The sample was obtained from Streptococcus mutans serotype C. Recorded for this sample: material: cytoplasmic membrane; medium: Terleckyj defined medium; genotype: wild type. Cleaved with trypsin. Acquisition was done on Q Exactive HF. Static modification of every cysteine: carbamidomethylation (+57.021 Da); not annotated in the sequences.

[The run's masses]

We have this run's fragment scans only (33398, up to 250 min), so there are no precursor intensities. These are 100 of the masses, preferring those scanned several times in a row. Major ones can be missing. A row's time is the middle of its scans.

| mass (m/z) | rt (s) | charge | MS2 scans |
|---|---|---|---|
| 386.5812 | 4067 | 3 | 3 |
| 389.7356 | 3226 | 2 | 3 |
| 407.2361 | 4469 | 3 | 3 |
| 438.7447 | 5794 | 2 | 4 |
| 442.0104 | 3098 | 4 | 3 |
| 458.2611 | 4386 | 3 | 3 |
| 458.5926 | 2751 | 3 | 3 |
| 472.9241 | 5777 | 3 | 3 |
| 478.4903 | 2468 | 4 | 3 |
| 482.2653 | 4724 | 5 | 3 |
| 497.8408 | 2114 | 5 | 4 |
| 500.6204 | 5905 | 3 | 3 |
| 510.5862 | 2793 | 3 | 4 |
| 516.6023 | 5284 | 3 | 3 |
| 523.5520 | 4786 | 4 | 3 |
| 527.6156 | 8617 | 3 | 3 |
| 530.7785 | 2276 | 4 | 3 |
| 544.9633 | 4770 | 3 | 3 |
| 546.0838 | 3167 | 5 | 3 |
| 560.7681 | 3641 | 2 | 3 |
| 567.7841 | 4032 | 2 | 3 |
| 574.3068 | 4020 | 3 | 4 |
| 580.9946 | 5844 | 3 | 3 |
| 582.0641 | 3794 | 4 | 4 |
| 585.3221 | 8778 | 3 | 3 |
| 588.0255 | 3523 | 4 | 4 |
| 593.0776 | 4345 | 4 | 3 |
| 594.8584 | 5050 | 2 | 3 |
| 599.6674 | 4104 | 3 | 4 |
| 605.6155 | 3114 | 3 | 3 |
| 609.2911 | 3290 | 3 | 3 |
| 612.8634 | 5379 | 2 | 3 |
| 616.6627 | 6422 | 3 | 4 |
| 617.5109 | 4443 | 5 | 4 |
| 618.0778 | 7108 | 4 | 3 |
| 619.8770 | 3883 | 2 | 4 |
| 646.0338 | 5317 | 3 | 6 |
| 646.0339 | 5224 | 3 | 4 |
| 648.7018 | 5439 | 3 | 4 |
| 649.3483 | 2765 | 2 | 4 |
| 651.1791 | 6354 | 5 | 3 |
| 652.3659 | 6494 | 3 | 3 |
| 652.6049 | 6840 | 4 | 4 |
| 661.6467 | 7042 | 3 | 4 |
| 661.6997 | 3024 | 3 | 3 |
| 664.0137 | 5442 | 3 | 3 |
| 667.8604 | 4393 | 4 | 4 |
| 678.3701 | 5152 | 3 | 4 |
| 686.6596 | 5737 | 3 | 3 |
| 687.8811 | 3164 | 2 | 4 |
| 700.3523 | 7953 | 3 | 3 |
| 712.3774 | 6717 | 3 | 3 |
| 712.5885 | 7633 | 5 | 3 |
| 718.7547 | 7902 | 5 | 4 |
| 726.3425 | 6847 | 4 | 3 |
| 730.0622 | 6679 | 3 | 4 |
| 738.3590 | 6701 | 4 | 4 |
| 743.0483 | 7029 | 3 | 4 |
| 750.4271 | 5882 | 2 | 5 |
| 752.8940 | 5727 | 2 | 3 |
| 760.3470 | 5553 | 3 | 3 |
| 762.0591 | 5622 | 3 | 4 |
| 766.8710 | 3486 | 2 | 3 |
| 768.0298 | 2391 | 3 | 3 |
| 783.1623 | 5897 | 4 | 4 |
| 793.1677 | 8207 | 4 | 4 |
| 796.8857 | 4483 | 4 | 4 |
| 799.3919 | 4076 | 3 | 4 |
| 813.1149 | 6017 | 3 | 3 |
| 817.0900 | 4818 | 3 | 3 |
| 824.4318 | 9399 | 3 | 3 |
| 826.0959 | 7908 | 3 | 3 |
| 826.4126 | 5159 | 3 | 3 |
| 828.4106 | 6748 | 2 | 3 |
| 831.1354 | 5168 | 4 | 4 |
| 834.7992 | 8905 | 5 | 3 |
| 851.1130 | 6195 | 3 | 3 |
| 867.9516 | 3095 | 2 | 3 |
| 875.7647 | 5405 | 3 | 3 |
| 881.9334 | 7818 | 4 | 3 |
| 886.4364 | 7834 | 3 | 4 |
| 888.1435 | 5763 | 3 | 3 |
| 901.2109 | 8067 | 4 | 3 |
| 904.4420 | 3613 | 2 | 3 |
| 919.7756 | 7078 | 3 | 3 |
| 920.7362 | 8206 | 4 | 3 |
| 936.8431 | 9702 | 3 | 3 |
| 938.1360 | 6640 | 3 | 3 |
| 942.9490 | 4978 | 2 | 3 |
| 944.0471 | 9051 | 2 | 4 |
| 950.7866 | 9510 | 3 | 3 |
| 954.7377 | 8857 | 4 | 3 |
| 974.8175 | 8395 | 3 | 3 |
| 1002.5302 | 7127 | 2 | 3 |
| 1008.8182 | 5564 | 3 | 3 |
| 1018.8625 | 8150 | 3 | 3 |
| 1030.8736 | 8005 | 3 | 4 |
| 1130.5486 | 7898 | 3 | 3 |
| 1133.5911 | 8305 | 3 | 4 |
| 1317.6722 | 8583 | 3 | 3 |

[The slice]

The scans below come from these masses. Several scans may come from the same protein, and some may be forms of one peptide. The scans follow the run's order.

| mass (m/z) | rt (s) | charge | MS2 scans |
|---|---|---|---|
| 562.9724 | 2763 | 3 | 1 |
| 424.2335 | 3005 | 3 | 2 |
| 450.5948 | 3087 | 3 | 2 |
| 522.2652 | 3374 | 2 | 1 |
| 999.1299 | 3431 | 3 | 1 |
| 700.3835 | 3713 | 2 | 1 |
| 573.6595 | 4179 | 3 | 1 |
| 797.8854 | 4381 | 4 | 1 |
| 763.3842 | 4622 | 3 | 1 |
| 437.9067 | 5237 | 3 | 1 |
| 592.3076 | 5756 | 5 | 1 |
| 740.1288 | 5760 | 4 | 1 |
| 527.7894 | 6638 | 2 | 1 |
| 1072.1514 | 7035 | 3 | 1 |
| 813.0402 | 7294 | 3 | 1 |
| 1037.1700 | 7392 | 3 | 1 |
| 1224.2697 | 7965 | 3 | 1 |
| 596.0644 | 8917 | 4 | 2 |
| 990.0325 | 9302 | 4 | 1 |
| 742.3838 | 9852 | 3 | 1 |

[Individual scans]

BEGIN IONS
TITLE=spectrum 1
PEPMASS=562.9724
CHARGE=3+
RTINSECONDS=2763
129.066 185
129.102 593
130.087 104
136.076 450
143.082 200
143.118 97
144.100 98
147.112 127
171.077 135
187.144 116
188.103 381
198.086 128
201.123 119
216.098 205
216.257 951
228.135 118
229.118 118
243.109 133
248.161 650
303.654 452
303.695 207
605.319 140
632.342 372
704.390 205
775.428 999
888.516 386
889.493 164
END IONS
Plausible peptides:
1. NTLDLNQIAVNKDTK [99%]
Protein: Glycoside hydrolase family 25 protein (IGS65_004515, A0AAX1K624)
Peaks accounted for: 129.102 y1-H2O; 130.087 y1-NH3; 147.112 y1; 188.103 a2; 198.086 b2-H2O; 201.123 LD-CO internal; 216.098 b2; 228.135 LN internal; 229.118 LD internal; 243.109 NQ internal; 248.161 y2; 605.319 y5; 704.390 y6; 775.428 y7; 888.516 y8

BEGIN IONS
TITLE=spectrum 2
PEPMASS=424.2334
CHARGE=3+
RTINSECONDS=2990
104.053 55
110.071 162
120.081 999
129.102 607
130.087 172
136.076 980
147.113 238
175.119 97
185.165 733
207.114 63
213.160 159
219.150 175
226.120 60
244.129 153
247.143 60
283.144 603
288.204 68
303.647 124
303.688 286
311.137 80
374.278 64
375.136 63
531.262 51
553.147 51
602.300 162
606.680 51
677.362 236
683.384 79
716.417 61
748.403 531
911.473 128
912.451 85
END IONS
Plausible peptides:
1. LVFYAGMDKVK [99%]
Protein: 3-hydroxyacyl-[acyl-carrier-protein] dehydratase FabZ (fabZ, A0AAX1K2D6)
Peaks accounted for: 104.053 imm M; 120.081 imm F; 129.102 y1-H2O; 130.087 y1-NH3; 136.076 imm Y; 147.113 y1; 185.165 a2; 213.160 b2; 219.150 VF-CO internal; 244.129 DK internal; 247.143 VF internal; 283.144 FY-CO internal; 311.137 FY internal; 374.278 y3; 375.136 AGMD internal; 677.362 y6; 748.403 y7; 911.473 y8

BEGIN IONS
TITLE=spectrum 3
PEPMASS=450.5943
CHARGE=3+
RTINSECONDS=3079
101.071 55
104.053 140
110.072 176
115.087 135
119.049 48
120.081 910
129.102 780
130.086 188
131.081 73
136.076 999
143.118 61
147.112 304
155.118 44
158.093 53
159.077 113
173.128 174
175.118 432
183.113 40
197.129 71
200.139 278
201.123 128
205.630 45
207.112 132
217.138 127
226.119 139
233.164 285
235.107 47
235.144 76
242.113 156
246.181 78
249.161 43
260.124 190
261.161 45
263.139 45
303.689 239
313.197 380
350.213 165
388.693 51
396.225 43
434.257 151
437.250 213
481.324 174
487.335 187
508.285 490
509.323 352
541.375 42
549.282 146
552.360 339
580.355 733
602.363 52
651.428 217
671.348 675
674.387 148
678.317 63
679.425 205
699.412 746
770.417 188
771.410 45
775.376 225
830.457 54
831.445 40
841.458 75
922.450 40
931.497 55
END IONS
Plausible peptides:
1. RGVPVAVYAYVR [99%]
Protein: Glycoside hydrolase family 25 protein (IGS65_004515, A0AAX1K624)
Peaks accounted for: 136.076 imm Y; 158.093 y1-NH3; 175.118 y1; 205.630 b4(2+); 313.197 b3; 437.250 y3; 481.324 a5; 508.285 y4; 509.323 b5; 552.360 a6; 580.355 b6; 651.428 a7; 671.348 y5; 679.425 b7; 770.417 y6; 841.458 y7

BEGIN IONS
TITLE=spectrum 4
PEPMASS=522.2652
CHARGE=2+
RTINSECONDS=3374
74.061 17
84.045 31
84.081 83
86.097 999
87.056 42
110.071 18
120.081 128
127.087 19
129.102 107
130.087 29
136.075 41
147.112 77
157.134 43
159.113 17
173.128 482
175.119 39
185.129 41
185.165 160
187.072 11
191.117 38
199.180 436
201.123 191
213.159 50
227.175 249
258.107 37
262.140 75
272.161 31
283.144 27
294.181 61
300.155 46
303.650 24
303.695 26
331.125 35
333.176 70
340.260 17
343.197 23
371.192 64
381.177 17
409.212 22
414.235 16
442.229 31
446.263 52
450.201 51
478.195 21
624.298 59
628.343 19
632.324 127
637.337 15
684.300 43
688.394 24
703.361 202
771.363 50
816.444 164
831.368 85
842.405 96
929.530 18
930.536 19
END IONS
Compared with scan 2, the neutral mass is about 227.16 Da lighter. The peaks in common include scan 2's b2 and y1. Moved by the same mass: that scan's y6 to 450.201 (y4 here), y8 to 684.300 (y6 here).
Plausible peptides:
1. LVFYAGMDK [85%]
Protein: 3-hydroxyacyl-[acyl-carrier-protein] dehydratase FabZ (fabZ, A0AAX1K2D6)
Peaks accounted for: 84.081 imm K-NH3; 86.097 imm L/I; 120.081 imm F; 129.102 y1-H2O; 130.087 y1-NH3; 136.075 imm Y; 147.112 y1; 185.165 a2; 213.159 b2; 262.140 y2; 450.201 y4; 684.300 y6; 831.368 y7
Probably mixed in: LLIAGELADK/2 at m/z 521.81, with 227.175 b2; 333.176 y3; 340.260 b3; 446.263 y4; 632.324 y6; 703.361 y7; 816.444 y8; 929.530 y9

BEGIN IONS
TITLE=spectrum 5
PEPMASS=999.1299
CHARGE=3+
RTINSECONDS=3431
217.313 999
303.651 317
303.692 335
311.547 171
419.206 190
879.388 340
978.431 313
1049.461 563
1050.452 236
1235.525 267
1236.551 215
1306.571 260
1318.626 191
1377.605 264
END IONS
Plausible peptides:
1. RFDASTSNPQNVATQAAWANEANSSNSR isolated at M+1 [85%]
Protein: DNA/RNA non-specific endonuclease (IGS65_001095, A0AAX1K343)
Peaks accounted for: 419.206 b3; 879.388 b8; 978.431 y9; 1049.461 y10; 1235.525 y11; 1306.571 y12; 1377.605 y13

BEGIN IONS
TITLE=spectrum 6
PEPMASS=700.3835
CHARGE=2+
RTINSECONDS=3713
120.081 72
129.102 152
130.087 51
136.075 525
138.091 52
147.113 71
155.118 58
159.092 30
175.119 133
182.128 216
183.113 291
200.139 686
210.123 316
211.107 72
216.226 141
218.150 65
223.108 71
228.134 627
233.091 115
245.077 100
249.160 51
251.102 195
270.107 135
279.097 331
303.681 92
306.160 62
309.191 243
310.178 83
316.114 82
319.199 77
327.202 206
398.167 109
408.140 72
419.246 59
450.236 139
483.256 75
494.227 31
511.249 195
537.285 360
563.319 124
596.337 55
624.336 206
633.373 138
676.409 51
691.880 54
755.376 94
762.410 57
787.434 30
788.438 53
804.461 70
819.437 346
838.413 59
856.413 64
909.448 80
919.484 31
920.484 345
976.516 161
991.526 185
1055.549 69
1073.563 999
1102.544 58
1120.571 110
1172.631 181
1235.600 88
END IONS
Plausible peptides:
1. QVVPGDQLIMTAK [99%]
Protein: 3-hydroxyacyl-[acyl-carrier-protein] dehydratase FabZ (fabZ, A0AAX1K2D6)
Peaks accounted for: 129.102 y1-H2O; 130.087 y1-NH3; 147.113 y1; 200.139 a2; 210.123 b2-H2O; 211.107 b2-NH3; 218.150 y2; 228.134 b2; 270.107 PGD internal; 309.191 b3-H2O; 310.178 b3-NH3; 319.199 y3; 327.202 b3; 398.167 PGDQ internal; 450.236 y4; 511.249 PGDQL internal; 537.285 y10(2+); 563.319 y5; 624.336 PGDQLI internal; 676.409 y6; 787.434 y7-NH3; 804.461 y7; 819.437 b8-H2O; 919.484 y8; 976.516 y9; 1055.549 y10-H2O; 1073.563 y10; 1172.631 y11

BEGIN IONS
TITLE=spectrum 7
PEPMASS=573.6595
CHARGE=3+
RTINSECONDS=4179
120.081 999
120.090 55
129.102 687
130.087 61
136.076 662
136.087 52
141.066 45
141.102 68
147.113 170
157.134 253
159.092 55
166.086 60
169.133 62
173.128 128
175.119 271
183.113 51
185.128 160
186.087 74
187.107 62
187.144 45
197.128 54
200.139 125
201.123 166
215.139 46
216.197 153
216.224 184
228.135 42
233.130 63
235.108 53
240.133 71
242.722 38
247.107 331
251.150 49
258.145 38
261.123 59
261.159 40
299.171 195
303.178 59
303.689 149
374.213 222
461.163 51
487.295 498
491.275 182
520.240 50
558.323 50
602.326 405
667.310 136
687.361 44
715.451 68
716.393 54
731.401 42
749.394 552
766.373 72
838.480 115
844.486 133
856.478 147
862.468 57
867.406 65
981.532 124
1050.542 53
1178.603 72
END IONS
Plausible peptides:
1. IANLKQTSIFDLAQR isolated at M+1 [99%]
Protein: Putative ABC transporter ATP-binding protein SMU_1934c (sdcBA, Q93D97)
Peaks accounted for: 120.081 imm F; 157.134 a2; 173.128 SI-CO internal; 175.119 y1; 183.113 SI-H2O internal; 185.128 b2; 186.087 AN internal; 200.139 NL-CO internal; 201.123 SI internal; 228.135 NL internal; 261.159 IF internal; 299.171 b3; 303.178 y2; 374.213 y3; 487.295 y4; 602.326 y5; 749.394 y6; 838.480 b8-H2O; 856.478 b8; 862.468 y7; 1050.542 y9; 1178.603 y10

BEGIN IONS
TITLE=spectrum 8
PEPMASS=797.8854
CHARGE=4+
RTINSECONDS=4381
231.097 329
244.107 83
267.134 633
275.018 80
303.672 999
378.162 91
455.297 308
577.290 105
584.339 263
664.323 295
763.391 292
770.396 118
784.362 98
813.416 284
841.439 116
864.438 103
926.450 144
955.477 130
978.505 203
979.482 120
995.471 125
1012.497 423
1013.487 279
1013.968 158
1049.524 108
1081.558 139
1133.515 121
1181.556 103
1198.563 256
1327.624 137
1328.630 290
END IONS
Plausible peptides:
1. NKDILSN[+0.9840]GSMSHQATPSQELANTVMTDAVK [75%]
Protein: DNA/RNA non-specific endonuclease (IGS65_001095, A0AAX1K343), if the peptide is right
Peaks accounted for: 584.339 b5; 664.323 y6; 763.391 y7; 784.362 b15-H2O(2+); 864.438 y8; 978.505 y9; 1012.497 y19-NH3(2+); 1013.968 b19(2+); 1049.524 y10; 1328.630 b25(2+)

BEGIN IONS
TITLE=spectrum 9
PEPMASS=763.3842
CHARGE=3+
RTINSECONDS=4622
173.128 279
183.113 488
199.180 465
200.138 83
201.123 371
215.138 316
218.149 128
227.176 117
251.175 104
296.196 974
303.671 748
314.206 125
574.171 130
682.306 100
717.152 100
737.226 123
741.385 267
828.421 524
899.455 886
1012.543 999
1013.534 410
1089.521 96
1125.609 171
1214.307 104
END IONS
Plausible peptides:
1. VTLIYDDNNDILASGSHLEAK [90%]
Protein: DNA/RNA non-specific endonuclease (IGS65_001095, A0AAX1K343)
Peaks accounted for: 173.128 a2; 183.113 b2-H2O; 199.180 LI-CO internal; 200.138 y2-H2O; 201.123 b2; 215.138 TL internal; 218.149 y2; 227.176 LI internal; 296.196 b3-H2O; 314.206 b3; 741.385 y7; 828.421 y8; 899.455 y9; 1012.543 y10

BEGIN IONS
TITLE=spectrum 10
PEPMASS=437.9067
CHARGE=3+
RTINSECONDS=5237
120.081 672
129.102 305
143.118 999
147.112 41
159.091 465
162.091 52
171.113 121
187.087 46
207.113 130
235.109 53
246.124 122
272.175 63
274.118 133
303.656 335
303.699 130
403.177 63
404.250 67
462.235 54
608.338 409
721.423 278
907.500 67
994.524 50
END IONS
Plausible peptides:
1. GIFSWIGFKEK [99%]
Protein: Stress response protein possible glycosyltransferase involved in cell wall biogenesis (csbB, Q8DRY8)
Peaks accounted for: 120.081 imm F; 129.102 y1-H2O; 143.118 a2; 147.112 y1; 159.091 imm W; 171.113 b2; 207.113 FS-CO internal; 235.109 FS internal; 246.124 SW-CO internal; 274.118 SW internal; 404.250 y3; 462.235 GFKE internal; 608.338 y5; 721.423 y6; 907.500 y7; 994.524 y8

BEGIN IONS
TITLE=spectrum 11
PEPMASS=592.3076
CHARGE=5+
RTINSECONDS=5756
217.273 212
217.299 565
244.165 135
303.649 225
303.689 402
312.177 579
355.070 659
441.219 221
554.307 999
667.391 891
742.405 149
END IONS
Plausible peptides:
1. SGQDTIDLIDHLHQTAETTTIIIEHR [60%]
Protein: Putative ABC transporter ATP-binding protein SMU_1934c (sdcBA, Q93D97), if the peptide is right
Peaks accounted for: 312.177 y2; 441.219 y3; 554.307 y4; 667.391 y5

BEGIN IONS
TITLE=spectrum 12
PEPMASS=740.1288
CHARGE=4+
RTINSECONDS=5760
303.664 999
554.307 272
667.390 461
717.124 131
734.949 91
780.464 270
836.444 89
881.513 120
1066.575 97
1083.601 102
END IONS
Plausible peptides:
1. SGQDTIDLIDHLHQTAETTTIIIEHR [60%]
Protein: Putative ABC transporter ATP-binding protein SMU_1934c (sdcBA, Q93D97), if the peptide is right
Peaks accounted for: 554.307 y4; 667.390 y5; 780.464 y6; 881.513 y7; 1066.575 y9-NH3; 1083.601 y9

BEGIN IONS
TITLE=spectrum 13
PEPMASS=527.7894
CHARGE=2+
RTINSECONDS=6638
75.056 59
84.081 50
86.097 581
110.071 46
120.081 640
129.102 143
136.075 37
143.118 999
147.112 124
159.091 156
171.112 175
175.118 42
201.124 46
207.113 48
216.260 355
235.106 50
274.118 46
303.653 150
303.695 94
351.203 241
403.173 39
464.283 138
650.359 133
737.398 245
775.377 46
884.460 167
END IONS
Relative to scan 10, the neutral mass is about 257.13 Da lighter. Shared peaks include that scan's b2 and y1. Moved by the same mass: that scan's y5 to 351.203 (y3 here), y6 to 464.283 (y4 here), y7 to 650.359 (y5 here), y8 to 737.398 (y6 here).
Plausible peptides:
1. GIFSWIGFK [99%]
Protein: Stress response protein possible glycosyltransferase involved in cell wall biogenesis (csbB, Q8DRY8)
Peaks accounted for: 84.081 imm K-NH3; 86.097 imm L/I; 120.081 imm F; 129.102 y1-H2O; 143.118 a2; 147.112 y1; 159.091 imm W; 171.112 b2; 207.113 FS-CO internal; 235.106 FS internal; 274.118 SW internal; 351.203 y3; 464.283 y4; 650.359 y5; 737.398 y6; 884.460 y7

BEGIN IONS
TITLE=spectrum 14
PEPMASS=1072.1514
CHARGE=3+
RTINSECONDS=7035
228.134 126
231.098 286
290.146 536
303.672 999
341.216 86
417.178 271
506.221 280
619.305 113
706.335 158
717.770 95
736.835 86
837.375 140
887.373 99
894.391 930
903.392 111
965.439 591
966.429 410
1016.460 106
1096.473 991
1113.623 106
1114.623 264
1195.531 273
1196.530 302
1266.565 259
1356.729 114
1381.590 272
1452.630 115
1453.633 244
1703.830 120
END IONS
Plausible peptides: no confident match
Some peaks fit a peptide that may have been co-isolated: TENPGFDAALNTVQSSQADAVMAGMSITDDR/3 at m/z 1071.49, with 231.098 b2; 290.146 y2; 506.221 y4; 619.305 y5; 706.335 y6; 837.375 y7; 965.439 y9; 1096.473 y10

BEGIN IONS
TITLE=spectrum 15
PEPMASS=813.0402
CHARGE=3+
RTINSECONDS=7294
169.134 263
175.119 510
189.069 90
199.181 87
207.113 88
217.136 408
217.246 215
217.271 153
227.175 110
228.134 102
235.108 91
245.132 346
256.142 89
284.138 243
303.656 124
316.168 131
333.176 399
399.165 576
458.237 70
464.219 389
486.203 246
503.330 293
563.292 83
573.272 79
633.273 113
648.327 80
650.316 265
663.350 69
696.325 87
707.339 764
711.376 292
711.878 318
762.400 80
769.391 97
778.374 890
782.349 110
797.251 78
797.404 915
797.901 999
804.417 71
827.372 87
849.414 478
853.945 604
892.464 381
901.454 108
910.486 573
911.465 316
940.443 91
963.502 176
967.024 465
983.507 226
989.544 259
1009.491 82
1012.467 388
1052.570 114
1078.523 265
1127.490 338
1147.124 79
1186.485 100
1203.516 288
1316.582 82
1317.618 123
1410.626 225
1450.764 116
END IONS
Plausible peptides:
1. LMAYFSNISPWDYAAGSVMGEK [90%]
Protein: Inositol monophosphatase family protein (IGS65_002575, A0AAX1K3Q8)
Peaks accounted for: 217.136 a2; 245.132 b2; 316.168 b3; 333.176 y3; 399.165 PWD internal; 464.219 y4; 563.292 y5; 650.316 y6; 707.339 y7; 778.374 y8; 827.372 b7; 849.414 y9; 940.443 b8; 1009.491 b9-H2O; 1012.467 y10; 1127.490 y11; 1410.626 y13

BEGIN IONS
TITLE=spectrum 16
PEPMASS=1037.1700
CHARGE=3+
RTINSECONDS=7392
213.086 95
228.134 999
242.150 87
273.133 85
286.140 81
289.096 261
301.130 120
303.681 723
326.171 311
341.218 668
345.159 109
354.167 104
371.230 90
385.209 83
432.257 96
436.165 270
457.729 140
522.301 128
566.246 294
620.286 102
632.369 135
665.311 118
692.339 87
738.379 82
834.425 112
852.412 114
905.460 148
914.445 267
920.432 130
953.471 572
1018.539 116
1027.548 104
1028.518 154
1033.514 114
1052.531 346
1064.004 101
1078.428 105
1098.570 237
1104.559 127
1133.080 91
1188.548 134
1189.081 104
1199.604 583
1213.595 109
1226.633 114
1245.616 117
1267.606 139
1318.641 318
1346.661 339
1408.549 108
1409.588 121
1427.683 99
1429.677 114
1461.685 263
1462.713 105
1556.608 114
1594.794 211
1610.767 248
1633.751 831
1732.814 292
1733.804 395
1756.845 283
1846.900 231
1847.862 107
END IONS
Plausible peptides:
1. ALCQFISYAGQIFYQ[+0.9840]GQDIASDSIKER [45%]
2. ALCQFISYAGQ[+0.9840]IFYQGQDIASDSIKER [40%]
Localization is not certain.
Protein: Putative ABC transporter ATP-binding protein SMU_1934c (sdcBA, Q93D97)
Fragments explained for the leading candidate: 345.159 b3; 432.257 y3; 620.286 b5; 632.369 y5; 834.425 y7; 905.460 y8; 1018.539 y9; 1028.518 y18(2+); 1064.004 y19(2+); 1189.081 y21(2+); 1245.616 y22(2+); 1318.641 y12; 1429.677 y13-H2O; 1610.767 y14

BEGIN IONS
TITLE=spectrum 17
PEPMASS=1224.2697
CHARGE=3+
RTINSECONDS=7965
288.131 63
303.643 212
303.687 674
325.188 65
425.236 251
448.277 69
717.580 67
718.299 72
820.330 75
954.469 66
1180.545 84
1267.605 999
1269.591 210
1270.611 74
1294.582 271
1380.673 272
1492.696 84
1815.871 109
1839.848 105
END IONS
Plausible peptides:
1. TKNSDGDTFTLNPIVDISGWQLPSEIDYDTLSK isolated at M+1 [60%]
Protein: Glycoside hydrolase family 25 protein (IGS65_004515, A0AAX1K624), if the peptide is right
Peaks accounted for: 325.188 LNP internal; 425.236 PIVD internal; 448.277 y4; 718.299 b7; 954.469 y8; 1180.545 b11; 1267.605 y11; 1294.582 b12; 1380.673 y12

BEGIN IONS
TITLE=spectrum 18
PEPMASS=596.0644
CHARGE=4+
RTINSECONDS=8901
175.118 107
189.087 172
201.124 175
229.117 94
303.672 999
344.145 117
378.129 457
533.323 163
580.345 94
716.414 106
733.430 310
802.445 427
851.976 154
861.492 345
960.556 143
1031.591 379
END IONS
Plausible peptides:
1. STFDDLVTDLDKAVQSLMVKR [99%]
Protein: Inositol monophosphatase family protein (IGS65_002575, A0AAX1K3Q8)
Peaks accounted for: 175.118 y1; 189.087 b2; 201.124 VT internal; 229.117 DL internal; 344.145 DDL internal; 378.129 FDD internal; 533.323 y4; 580.345 y10(2+); 716.414 y6-NH3; 733.430 y6; 802.445 y14(2+); 851.976 y15(2+); 861.492 y7; 960.556 y8; 1031.591 y9

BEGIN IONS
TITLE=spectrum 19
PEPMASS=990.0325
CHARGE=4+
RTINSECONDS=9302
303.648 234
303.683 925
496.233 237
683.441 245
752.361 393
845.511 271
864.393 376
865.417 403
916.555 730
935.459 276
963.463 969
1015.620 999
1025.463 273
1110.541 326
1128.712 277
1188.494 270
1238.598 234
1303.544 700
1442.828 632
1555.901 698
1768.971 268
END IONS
Plausible peptides: unidentified

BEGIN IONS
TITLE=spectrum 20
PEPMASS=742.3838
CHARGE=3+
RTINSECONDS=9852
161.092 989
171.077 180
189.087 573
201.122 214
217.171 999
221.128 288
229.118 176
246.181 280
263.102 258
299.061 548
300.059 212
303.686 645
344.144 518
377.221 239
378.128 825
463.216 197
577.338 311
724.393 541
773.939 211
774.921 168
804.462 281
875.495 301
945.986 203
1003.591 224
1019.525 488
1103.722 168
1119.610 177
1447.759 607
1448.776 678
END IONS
Relative to scan 18, this peptide measures about 156.10 Da lighter. The peaks in common include scan 18's b2. Moved by the same mass, divided by the ion's charge: that scan's y4 to 377.221 (y3 here), y6 to 577.338 (y5 here), y8 to 804.462 (y7 here), y9 to 875.495 (y8 here), y14(2+) to 724.393 (y13(2+) here).
Plausible peptides:
1. STFDDLVTDLDKAVQSLMVK [90%]
Protein: Inositol monophosphatase family protein (IGS65_002575, A0AAX1K3Q8)
Peaks accounted for: 161.092 a2; 171.077 b2-H2O; 189.087 b2; 201.122 VT internal; 229.118 DL internal; 246.181 y2; 263.102 FD internal; 344.144 DDL internal; 377.221 y3; 378.128 FDD internal; 577.338 y5; 724.393 y13(2+); 773.939 y14(2+); 804.462 y7; 875.495 y8; 1003.591 y9; 1447.759 y13

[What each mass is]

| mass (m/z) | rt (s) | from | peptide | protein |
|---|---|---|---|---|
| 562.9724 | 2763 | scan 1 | NTLDLNQIAVNKDTK | Glycoside hydrolase family 25 protein (A0AAX1K624) |
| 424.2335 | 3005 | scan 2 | LVFYAGMDKVK | fabZ |
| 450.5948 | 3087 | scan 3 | RGVPVAVYAYVR | Glycoside hydrolase family 25 protein (A0AAX1K624) |
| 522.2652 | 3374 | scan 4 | LVFYAGMDK | fabZ |
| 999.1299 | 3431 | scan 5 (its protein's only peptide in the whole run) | RFDASTSNPQNVATQAAWANEANSSNSR isolated at M+1 | DNA/RNA non-specific endonuclease (A0AAX1K343) (rests on one peptide) |
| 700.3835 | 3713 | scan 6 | QVVPGDQLIMTAK | fabZ |
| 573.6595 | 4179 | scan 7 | IANLKQTSIFDLAQR isolated at M+1 | sdcBA |
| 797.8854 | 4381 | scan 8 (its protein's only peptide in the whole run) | NKDILSN[+0.9840]GSMSHQATPSQELANTVMTDAVK (uncertain) | DNA/RNA non-specific endonuclease (A0AAX1K343), if the peptide is right (rests on one peptide) |
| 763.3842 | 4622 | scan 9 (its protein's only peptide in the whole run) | VTLIYDDNNDILASGSHLEAK | DNA/RNA non-specific endonuclease (A0AAX1K343) (rests on one peptide) |
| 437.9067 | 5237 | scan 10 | GIFSWIGFKEK | csbB |
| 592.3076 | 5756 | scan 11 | SGQDTIDLIDHLHQTAETTTIIIEHR (uncertain) | sdcBA, if the peptide is right |
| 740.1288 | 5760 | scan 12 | SGQDTIDLIDHLHQTAETTTIIIEHR (uncertain) | sdcBA, if the peptide is right |
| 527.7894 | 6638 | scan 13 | GIFSWIGFK | csbB |
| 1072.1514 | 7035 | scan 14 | not assigned | - |
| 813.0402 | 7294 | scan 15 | LMAYFSNISPWDYAAGSVMGEK | Inositol monophosphatase family protein (A0AAX1K3Q8) |
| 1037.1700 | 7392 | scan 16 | ALCQFISYAGQIFYQ[+0.9840]GQDIASDSIKER (site uncertain) | sdcBA |
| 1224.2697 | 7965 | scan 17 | TKNSDGDTFTLNPIVDISGWQLPSEIDYDTLSK isolated at M+1 (uncertain) | Glycoside hydrolase family 25 protein (A0AAX1K624), if the peptide is right |
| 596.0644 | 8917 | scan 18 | STFDDLVTDLDKAVQSLMVKR | Inositol monophosphatase family protein (A0AAX1K3Q8) |
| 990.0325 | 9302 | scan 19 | not assigned | - |
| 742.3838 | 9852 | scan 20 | STFDDLVTDLDKAVQSLMVK | Inositol monophosphatase family protein (A0AAX1K3Q8) |

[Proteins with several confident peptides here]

- Scans 1 and 3: 2 peptides of Glycoside hydrolase family 25 protein (IGS65_004515, A0AAX1K624). These scans cover residues 128-139 and 256-270 of its 282 residues. Scan 17 may belong here too.
- Scans 2, 4 and 6: 3 peptides of 3-hydroxyacyl-[acyl-carrier-protein] dehydratase FabZ (fabZ, A0AAX1K2D6). These scans cover residues 81-91 and 95-107 of its 140 residues.
- Scans 5 and 9: 2 peptides of DNA/RNA non-specific endonuclease (IGS65_001095, A0AAX1K343). These scans cover residues 192-219 and 242-262 of its 293 residues. Scan 8 may belong here too.
- Scans 7 and 16: 2 peptides of Putative ABC transporter ATP-binding protein SMU_1934c (sdcBA, Q93D97). These scans cover residues 340-366 and 523-537 of its 558 residues. Scans 11 and 12 may belong here too.
- Scans 10 and 13: 2 peptides of Stress response protein possible glycosyltransferase involved in cell wall biogenesis (csbB, Q8DRY8). These scans cover residues 182-192 of its 319 residues.
- Scans 15, 18 and 20: 3 peptides of Inositol monophosphatase family protein (IGS65_002575, A0AAX1K3Q8). These scans cover residues 33-53 and 194-215 of its 252 residues.